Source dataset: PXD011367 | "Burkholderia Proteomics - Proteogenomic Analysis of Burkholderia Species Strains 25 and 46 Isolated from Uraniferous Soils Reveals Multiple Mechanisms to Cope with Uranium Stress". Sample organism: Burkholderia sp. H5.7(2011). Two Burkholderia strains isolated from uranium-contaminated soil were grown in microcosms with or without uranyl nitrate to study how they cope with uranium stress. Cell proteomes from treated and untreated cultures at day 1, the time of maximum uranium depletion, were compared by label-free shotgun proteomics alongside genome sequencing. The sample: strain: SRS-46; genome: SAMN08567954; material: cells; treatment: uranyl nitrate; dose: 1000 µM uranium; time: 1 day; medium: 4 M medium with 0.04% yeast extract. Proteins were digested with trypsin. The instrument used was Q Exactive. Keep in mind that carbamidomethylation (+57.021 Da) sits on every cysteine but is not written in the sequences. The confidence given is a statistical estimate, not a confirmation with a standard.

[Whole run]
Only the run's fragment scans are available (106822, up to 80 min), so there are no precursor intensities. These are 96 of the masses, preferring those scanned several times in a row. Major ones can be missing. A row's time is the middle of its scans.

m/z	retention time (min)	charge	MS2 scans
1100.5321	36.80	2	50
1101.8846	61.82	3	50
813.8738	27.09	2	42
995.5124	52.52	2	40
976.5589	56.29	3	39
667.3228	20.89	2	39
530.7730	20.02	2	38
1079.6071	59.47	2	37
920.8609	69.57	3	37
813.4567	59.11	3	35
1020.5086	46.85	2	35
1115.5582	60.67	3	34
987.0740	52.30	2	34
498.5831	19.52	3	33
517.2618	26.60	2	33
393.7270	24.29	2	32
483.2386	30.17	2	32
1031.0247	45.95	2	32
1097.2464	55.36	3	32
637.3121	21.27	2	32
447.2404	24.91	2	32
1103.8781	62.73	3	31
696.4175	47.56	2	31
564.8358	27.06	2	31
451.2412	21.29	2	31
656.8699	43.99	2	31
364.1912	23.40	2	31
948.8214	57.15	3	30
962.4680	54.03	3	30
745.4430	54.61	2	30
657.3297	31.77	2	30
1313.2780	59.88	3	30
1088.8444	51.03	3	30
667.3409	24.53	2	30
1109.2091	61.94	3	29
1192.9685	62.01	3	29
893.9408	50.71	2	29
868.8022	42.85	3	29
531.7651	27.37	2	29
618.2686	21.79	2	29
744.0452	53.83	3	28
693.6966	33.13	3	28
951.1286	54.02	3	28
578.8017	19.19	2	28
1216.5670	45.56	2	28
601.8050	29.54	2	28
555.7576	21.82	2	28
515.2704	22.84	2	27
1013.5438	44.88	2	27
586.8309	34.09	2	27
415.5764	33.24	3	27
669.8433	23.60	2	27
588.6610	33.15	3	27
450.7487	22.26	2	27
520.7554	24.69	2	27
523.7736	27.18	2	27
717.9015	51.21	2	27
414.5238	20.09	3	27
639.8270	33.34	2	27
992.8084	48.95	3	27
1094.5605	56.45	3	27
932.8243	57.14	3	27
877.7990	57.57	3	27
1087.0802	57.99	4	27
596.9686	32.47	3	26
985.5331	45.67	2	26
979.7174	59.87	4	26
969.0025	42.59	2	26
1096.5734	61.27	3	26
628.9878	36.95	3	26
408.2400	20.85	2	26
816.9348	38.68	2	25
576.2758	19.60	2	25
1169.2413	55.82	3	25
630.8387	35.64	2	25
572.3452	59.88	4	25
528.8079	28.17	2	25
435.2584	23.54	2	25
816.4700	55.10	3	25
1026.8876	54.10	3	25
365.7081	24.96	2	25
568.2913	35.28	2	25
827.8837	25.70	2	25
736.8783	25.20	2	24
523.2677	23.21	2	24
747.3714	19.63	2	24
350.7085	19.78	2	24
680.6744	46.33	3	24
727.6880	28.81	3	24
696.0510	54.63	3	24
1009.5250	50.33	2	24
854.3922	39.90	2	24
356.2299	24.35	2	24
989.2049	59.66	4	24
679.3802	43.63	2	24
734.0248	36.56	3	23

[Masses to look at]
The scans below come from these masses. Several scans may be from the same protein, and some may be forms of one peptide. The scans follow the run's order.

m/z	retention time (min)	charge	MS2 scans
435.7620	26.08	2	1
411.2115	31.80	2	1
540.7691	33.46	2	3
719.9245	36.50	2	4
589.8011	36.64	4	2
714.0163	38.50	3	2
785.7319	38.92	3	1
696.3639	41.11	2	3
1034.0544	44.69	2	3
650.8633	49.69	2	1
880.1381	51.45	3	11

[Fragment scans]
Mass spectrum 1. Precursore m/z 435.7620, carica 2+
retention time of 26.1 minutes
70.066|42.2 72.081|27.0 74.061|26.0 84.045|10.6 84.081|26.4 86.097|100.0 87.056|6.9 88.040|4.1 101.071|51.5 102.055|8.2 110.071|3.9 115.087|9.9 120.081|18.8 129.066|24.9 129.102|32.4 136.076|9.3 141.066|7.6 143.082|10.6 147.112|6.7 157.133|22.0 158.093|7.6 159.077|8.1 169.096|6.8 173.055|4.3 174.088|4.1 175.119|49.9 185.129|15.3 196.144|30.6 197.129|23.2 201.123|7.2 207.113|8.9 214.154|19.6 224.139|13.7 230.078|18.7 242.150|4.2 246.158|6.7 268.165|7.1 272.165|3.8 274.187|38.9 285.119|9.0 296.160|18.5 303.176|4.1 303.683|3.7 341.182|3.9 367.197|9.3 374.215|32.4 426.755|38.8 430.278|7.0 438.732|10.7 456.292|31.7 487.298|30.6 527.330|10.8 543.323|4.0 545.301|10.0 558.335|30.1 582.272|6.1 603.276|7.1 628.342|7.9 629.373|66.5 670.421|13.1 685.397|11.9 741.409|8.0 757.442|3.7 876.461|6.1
Candidate sequences:
#1 QLAALAQR | confident
Protein: Molybdopterin molybdenumtransferase (WT26_26030, A0A1B4Q4C0, Burkholderia cepacia)
What each peak is:
84.045 → imm. Q-NH3
86.097 → imm. L/I
101.071 → a1+
115.087 → internal AA-CO
143.082 → internal AA
157.133 → internal LA-CO
158.093 → y1-NH3+
175.119 → y1+
185.129 → internal LA
214.154 → a2+
224.139 → b2-H2O+
242.150 → b2+
296.160 → b3-NH3+
303.176 → y2+
367.197 → b4-NH3+
374.215 → y3+
426.755 → prec-H2O++
487.298 → y4+
558.335 → y5+
629.373 → y6+

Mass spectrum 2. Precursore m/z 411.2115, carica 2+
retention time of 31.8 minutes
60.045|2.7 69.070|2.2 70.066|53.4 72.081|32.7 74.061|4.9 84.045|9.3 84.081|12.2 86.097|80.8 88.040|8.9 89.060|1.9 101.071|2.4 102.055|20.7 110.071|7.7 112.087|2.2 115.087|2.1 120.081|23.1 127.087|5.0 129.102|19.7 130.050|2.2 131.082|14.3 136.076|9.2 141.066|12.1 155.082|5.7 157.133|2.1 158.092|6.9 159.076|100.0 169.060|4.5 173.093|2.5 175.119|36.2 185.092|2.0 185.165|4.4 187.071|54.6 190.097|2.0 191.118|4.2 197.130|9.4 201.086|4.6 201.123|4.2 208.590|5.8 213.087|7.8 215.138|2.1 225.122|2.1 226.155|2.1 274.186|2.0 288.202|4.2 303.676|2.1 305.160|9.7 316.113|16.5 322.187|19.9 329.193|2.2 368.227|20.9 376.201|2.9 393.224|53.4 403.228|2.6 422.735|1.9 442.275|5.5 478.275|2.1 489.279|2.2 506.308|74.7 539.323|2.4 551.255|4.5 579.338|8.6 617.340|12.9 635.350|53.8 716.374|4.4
Candidate sequences:
#1 DAELAFR | leaning
Protein: Molybdopterin molybdenumtransferase (WT26_26030, A0A1B4Q4C0, Burkholderia cepacia), if the peptide is right
What each peak is:
84.045 → imm. E-H2O
86.097 → imm. L/I
88.040 → a1+
102.055 → imm. E
112.087 → imm. R-NH3
120.081 → imm. F
158.092 → y1-NH3+
159.076 → a2+
169.060 → b2-H2O+
173.093 → internal AE-CO
175.119 → y1+
187.071 → b2+
201.086 → internal AE
305.160 → y2-NH3+
316.113 → b3+
322.187 → y2+
376.201 → y3-NH3+
393.224 → y3+
489.279 → y4-NH3+
506.308 → y4+
617.340 → y5-H2O+
635.350 → y5+

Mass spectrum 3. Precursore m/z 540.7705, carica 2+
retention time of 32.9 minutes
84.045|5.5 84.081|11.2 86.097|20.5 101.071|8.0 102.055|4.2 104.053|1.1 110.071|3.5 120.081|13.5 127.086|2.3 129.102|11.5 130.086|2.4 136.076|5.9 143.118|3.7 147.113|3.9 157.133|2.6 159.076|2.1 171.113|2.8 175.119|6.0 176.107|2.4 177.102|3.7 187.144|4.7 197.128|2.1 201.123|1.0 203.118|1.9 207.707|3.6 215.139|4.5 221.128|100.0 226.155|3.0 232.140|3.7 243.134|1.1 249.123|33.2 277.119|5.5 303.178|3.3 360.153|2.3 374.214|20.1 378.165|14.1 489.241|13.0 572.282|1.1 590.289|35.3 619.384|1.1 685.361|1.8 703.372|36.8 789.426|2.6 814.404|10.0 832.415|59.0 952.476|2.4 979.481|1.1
Candidate sequences:
#1 TFELTDAAGR | confident
Protein: Molybdopterin molybdenumtransferase (WT26_26030, A0A1B4Q4C0, Burkholderia cepacia)
What each peak is:
84.045 → imm. E-H2O
86.097 → imm. L/I
102.055 → imm. E
120.081 → imm. F
175.119 → y1+
187.144 → internal LT-CO
197.128 → internal LT-H2O
215.139 → internal LT
221.128 → a2+
232.140 → y2+
243.134 → internal EL
249.123 → b2+
277.119 → internal FE
303.178 → y3+
360.153 → b3-H2O+
374.214 → y4+
378.165 → b3+
489.241 → y5+
572.282 → y6-H2O+
590.289 → y6+
685.361 → y7-H2O+
703.372 → y7+
814.404 → y8-H2O+
832.415 → y8+
979.481 → y9+

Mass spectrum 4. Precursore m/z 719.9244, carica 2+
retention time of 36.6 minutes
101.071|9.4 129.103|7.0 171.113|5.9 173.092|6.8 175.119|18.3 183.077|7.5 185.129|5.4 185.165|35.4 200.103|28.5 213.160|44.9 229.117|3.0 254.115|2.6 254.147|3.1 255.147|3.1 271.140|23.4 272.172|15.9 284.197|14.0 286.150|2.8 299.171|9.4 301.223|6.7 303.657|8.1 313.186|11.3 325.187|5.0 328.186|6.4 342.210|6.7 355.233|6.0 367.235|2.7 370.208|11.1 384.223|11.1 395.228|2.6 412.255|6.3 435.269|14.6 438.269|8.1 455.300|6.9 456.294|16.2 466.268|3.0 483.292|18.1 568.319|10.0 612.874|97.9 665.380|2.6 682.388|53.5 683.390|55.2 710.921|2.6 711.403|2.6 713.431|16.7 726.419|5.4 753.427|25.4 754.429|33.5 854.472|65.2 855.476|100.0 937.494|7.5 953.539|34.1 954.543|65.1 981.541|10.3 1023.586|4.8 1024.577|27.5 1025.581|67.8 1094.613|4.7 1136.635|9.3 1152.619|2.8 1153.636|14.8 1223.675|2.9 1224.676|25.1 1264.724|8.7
Candidate sequences:
#1 VLAQAVTAPEALPR via the M+3 peak | confident
Protein: Molybdopterin molybdenumtransferase (WT26_26030, A0A1B4Q4C0, Burkholderia cepacia)
What each peak is:
101.071 → imm. Q
175.119 → y1+
185.165 → a2+
213.160 → b2+
255.147 → y2-NH3+
271.140 → internal AQA
272.172 → y2+
284.197 → b3+
299.171 → internal QAV
313.186 → internal LAQ
370.208 → internal AQAV
384.223 → internal LAQA
395.228 → b4-NH3+
412.255 → b4+
455.300 → a5+
456.294 → y4+
466.268 → b5-NH3+
483.292 → b5+
682.388 → y6+
683.390 → y6+ isotope
753.427 → y7+
754.429 → y7+ isotope
854.472 → y8+
855.476 → y8+ isotope
953.539 → y9+
954.543 → y9+ isotope
1024.577 → y10+
1025.581 → y10+ isotope
1223.675 → y12+
1224.676 → y12+ isotope

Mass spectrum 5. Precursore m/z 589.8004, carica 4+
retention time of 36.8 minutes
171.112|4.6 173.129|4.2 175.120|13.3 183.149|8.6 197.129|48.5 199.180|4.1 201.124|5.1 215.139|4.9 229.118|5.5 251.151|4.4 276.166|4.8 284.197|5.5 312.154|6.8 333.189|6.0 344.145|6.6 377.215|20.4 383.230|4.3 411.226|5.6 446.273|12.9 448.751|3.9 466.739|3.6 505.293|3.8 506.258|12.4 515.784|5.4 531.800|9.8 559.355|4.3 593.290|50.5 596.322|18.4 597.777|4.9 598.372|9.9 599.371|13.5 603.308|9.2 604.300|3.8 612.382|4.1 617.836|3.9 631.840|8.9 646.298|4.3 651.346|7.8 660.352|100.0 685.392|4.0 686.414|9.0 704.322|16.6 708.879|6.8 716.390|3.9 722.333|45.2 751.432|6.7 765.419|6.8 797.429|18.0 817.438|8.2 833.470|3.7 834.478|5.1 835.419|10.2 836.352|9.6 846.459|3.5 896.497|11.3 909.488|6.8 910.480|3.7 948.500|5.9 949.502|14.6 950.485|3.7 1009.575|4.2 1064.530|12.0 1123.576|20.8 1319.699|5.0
Candidate sequences:
#1 LHDGQEAGRTEPFAGETLLSAR via the M+1 peak | fairly confident
Protein: Molybdopterin molybdenumtransferase (WT26_26030, A0A1B4Q4C0, Burkholderia cepacia)
What each peak is:
175.120 → y1+
251.151 → b2+
333.189 → y3+
446.273 → y4+
559.355 → y5+
597.777 → b11++
646.298 → b12++
765.419 → y14-H2O++
846.459 → y8+

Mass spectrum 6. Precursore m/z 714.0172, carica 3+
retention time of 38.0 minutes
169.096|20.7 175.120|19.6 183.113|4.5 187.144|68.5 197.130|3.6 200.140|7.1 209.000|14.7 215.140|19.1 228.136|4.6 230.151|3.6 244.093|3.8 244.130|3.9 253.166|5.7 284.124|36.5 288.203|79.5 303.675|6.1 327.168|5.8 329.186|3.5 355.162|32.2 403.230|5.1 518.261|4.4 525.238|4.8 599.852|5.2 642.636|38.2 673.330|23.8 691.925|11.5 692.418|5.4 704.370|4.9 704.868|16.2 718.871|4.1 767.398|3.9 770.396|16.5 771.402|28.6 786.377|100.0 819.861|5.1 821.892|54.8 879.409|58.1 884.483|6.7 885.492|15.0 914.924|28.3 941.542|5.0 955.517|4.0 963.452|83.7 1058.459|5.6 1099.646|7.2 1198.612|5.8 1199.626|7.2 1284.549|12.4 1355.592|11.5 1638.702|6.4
Candidate sequences:
#1 TLPADAPEPFRGPASDDDLR | confident
Protein: Molybdopterin molybdenumtransferase (WT26_26030, A0A1B4Q4C0, Burkholderia cepacia)
What each peak is:
169.096 → internal PA
175.120 → y1+
187.144 → a2+
197.130 → b2-H2O+
215.140 → b2+
284.124 → internal PAD
288.203 → y2+
355.162 → internal PADA
403.230 → y3+
518.261 → y4+
642.636 → y18+++
673.330 → y12++
786.377 → y14++
821.892 → y15++
879.409 → y16++
914.924 → y17++
963.452 → y18++

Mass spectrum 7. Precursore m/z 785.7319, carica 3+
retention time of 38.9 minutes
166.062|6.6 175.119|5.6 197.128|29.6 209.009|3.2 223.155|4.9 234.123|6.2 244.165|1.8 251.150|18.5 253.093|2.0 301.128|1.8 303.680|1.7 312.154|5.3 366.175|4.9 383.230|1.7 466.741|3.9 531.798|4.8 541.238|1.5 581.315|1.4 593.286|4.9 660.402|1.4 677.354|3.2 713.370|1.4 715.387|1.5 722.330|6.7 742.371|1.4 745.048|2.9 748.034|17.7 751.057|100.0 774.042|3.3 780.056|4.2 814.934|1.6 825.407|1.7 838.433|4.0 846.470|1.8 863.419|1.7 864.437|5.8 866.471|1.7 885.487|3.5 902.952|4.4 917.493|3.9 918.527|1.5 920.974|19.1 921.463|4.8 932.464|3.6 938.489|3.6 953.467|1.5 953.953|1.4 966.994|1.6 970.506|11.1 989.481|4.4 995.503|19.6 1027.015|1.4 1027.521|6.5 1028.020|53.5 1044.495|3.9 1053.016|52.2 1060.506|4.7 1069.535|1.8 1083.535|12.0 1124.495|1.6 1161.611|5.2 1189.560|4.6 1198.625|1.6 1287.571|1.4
Candidate sequences:
#1 LHDGQEAGRTEPFAGETLLSAR | fairly confident
Protein: Molybdopterin molybdenumtransferase (WT26_26030, A0A1B4Q4C0, Burkholderia cepacia)
What each peak is:
175.119 → y1+
223.155 → a2+
251.150 → b2+
366.175 → b3+
581.315 → y11++
660.402 → y6+
748.034 → y21+++
780.056 → prec-NH3+++
838.433 → y16++
846.470 → y8+
902.952 → y17++
917.493 → y9+
966.994 → y18++
995.503 → y19++
1044.495 → y20-NH3++
1053.016 → y20++
1161.611 → y11+

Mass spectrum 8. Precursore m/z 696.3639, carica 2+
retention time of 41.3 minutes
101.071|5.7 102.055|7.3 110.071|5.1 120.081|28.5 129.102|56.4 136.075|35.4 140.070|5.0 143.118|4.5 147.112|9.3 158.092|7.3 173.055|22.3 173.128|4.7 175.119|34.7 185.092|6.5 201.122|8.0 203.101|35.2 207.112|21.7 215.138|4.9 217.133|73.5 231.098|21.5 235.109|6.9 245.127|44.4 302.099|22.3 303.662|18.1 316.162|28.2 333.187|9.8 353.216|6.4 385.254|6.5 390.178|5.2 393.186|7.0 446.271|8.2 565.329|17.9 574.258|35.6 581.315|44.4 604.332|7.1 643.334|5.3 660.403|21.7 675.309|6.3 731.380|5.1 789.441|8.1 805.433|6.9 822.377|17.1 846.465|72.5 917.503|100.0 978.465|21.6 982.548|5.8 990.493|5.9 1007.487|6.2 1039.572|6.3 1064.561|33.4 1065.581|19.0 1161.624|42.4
Compared with scan 7, the neutral mass is about 963.46 Da lighter. The peaks in common include scan 7's y1+, y6+, y8+, y9+, y11+ and y11++.
Candidate sequences:
#1 TEPFAGETLLSAR | confident
Protein: Molybdopterin molybdenumtransferase (WT26_26030, A0A1B4Q4C0, Burkholderia cepacia)
What each peak is:
102.055 → imm. E
120.081 → imm. F
158.092 → y1-NH3+
173.128 → internal LS-CO
175.119 → y1+
201.122 → internal LS
203.101 → a2+
215.138 → internal TL
217.133 → internal PF-CO
231.098 → b2+
245.127 → internal PF
316.162 → y3-NH3+
333.187 → y3+
446.271 → y4+
581.315 → y11++
660.403 → y6+
789.441 → y7+
846.465 → y8+
917.503 → y9+
1161.624 → y11+

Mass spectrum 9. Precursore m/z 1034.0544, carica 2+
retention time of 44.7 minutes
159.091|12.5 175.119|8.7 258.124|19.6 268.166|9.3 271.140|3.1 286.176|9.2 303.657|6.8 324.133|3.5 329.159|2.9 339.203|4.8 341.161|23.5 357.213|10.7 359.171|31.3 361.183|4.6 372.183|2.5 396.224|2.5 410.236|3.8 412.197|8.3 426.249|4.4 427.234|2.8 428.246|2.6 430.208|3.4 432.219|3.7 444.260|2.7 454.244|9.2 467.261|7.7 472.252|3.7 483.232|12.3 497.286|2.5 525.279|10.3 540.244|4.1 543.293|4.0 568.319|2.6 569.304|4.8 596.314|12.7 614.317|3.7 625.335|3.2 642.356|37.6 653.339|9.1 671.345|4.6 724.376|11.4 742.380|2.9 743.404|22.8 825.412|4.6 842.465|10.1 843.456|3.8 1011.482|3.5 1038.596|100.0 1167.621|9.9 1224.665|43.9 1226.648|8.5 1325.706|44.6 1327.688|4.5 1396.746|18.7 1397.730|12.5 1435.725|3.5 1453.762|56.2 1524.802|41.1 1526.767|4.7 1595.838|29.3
Candidate sequences:
#1 WATLATGAAGEPVVTPLAGER | confident
Protein: a variant or close relative of Molybdopterin molybdenumtransferase (WT26_26030, A0A1B4Q4C0, Burkholderia cepacia)
What each peak is:
159.091 → imm. W
175.119 → y1+
258.124 → b2+
268.166 → internal ATL-H2O
286.176 → internal ATL
339.203 → internal PLAG
341.161 → b3-H2O+
357.213 → internal ATLA
359.171 → b3+
361.183 → y3+
432.219 → y4+
444.260 → a4+
454.244 → b4-H2O+
472.252 → b4+
525.279 → b5-H2O+
543.293 → b5+
625.335 → y6-NH3+
642.356 → y6+
743.404 → y7+
842.465 → y8+
1011.482 → b11-H2O+
1038.596 → y10+
1224.665 → y12+
1524.802 → y16+
1595.838 → y17+

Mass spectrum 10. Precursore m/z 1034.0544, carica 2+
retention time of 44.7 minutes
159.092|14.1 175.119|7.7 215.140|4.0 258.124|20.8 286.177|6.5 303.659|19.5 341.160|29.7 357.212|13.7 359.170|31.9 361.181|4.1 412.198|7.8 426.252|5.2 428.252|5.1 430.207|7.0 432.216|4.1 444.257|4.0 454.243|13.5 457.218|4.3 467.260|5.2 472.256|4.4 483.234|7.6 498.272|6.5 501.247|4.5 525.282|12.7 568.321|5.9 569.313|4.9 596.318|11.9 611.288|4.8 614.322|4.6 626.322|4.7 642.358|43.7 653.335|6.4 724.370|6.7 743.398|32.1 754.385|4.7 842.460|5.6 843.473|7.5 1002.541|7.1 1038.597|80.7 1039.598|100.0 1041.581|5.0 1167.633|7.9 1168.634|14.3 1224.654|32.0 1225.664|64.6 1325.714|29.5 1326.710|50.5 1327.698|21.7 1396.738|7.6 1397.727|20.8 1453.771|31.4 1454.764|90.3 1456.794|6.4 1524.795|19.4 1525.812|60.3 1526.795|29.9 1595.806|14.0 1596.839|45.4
Same precursor as scan 9 and at about the same time. Recurring here: scan 9's y3+, y4+, y6+, y7+, y8+, y10+, y12+ and y16+.
Candidate sequences:
#1 WATLATGAAGEPVVTPLAGER | confident
Protein: a variant or close relative of Molybdopterin molybdenumtransferase (WT26_26030, A0A1B4Q4C0, Burkholderia cepacia)
What each peak is:
159.092 → imm. W
175.119 → y1+
258.124 → b2+
286.177 → internal ATL
341.160 → b3-H2O+
357.212 → internal ATLA
359.170 → b3+
361.181 → y3+
432.216 → y4+
444.257 → a4+
454.243 → b4-H2O+
472.256 → b4+
525.282 → b5-H2O+
626.322 → b6-H2O+
642.358 → y6+
743.398 → y7+
754.385 → b8-H2O+
842.460 → y8+
1038.597 → y10+
1039.598 → y10+ isotope
1167.633 → y11+
1224.654 → y12+
1524.795 → y16+

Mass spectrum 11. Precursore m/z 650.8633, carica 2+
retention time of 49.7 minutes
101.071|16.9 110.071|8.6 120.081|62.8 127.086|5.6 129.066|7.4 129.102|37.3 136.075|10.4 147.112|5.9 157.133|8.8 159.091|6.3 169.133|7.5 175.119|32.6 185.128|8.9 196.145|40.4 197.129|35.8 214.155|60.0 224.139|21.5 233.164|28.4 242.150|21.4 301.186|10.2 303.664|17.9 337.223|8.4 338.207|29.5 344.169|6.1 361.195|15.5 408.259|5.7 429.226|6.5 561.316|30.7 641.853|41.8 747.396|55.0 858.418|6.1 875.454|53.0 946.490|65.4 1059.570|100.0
Candidate sequences:
#1 QILAQWSIWR | confident
Protein: Molybdopterin molybdenumtransferase (WT26_26030, A0A1B4Q4C0, Burkholderia cepacia)
What each peak is:
101.071 → a1+
157.133 → internal LA-CO
159.091 → imm. W
175.119 → y1+
185.128 → internal LA
214.155 → a2+
224.139 → b2-H2O+
242.150 → b2+
337.223 → b3-H2O+
338.207 → b3-NH3+
344.169 → y2-NH3+
361.195 → y2+
408.259 → b4-H2O+
429.226 → y6-H2O++
561.316 → y4+
641.853 → prec-H2O++
747.396 → y5+
858.418 → y6-NH3+
875.454 → y6+
946.490 → y7+
1059.570 → y8+

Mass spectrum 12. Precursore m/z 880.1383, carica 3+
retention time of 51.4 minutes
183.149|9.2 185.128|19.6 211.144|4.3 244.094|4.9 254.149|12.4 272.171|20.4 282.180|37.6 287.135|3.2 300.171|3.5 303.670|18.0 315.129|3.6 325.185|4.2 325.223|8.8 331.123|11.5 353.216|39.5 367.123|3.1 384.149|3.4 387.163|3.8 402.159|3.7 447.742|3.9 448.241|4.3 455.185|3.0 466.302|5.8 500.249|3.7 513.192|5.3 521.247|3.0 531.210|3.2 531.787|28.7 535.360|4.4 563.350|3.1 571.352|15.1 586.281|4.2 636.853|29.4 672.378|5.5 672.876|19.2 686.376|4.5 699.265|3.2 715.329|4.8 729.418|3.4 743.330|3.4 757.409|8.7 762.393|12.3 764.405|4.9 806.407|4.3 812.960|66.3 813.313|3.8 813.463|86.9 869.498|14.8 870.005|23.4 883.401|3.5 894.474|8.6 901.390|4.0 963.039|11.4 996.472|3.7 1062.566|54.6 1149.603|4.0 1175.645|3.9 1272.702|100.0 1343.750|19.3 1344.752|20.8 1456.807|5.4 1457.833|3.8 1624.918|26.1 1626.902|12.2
Candidate sequences:
#1 ALSAGDAEWLPALAPLPAHADTVVPR | confident
Protein: Molybdopterin molybdenumtransferase (WT26_26030, A0A1B4Q4C0, Burkholderia cepacia)
What each peak is:
183.149 → internal LP-CO
185.128 → b2+
211.144 → internal LP
244.094 → internal AGD
254.149 → b3-H2O+
272.171 → y2+
282.180 → internal LPA
300.171 → internal WL
315.129 → internal AGDA
325.185 → b4-H2O+
331.123 → internal SAGD
353.216 → internal PALA
387.163 → internal AEW
447.742 → y8++
448.241 → y8++ isotope
500.249 → internal AEWL
531.787 → y10++
563.350 → internal PALAPL
571.352 → y5+
586.281 → b7+
636.853 → y12++
672.378 → y13++
686.376 → y6+
715.329 → b8+
757.409 → y7+
812.960 → y16++
813.463 → y16++ isotope
869.498 → y17++
870.005 → y17++ isotope
883.401 → b9-H2O+
894.474 → y8+
901.390 → b9+
996.472 → b10-H2O+
1062.566 → y10+
1175.645 → y11+
1272.702 → y12+
1343.750 → y13+
1344.752 → y13+ isotope
1456.807 → y14+
1624.918 → y16+

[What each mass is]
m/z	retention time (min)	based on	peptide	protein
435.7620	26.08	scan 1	QLAALAQR	Molybdopterin molybdenumtransferase (A0A1B4Q4C0)
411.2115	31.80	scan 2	DAELAFR (uncertain)	Molybdopterin molybdenumtransferase (A0A1B4Q4C0), if the peptide is right
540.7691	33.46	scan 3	TFELTDAAGR	Molybdopterin molybdenumtransferase (A0A1B4Q4C0)
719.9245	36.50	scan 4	VLAQAVTAPEALPR via the M+3 peak	Molybdopterin molybdenumtransferase (A0A1B4Q4C0)
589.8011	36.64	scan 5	LHDGQEAGRTEPFAGETLLSAR via the M+1 peak	Molybdopterin molybdenumtransferase (A0A1B4Q4C0)
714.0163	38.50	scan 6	TLPADAPEPFRGPASDDDLR	Molybdopterin molybdenumtransferase (A0A1B4Q4C0)
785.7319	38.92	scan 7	LHDGQEAGRTEPFAGETLLSAR	Molybdopterin molybdenumtransferase (A0A1B4Q4C0)
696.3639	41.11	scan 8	TEPFAGETLLSAR	Molybdopterin molybdenumtransferase (A0A1B4Q4C0)
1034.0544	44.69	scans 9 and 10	WATLATGAAGEPVVTPLAGER	a variant or close relative of Molybdopterin molybdenumtransferase (A0A1B4Q4C0)
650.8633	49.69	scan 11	QILAQWSIWR	Molybdopterin molybdenumtransferase (A0A1B4Q4C0)
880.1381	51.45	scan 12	ALSAGDAEWLPALAPLPAHADTVVPR	Molybdopterin molybdenumtransferase (A0A1B4Q4C0)

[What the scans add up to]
- Scans 1, 3, 4, 5, 6, 7, 8, 9, 10, 11 and 12: 9 peptides of Molybdopterin molybdenumtransferase (WT26_26030, A0A1B4Q4C0, Burkholderia cepacia) or of its close relatives. Scan 2 may belong here too.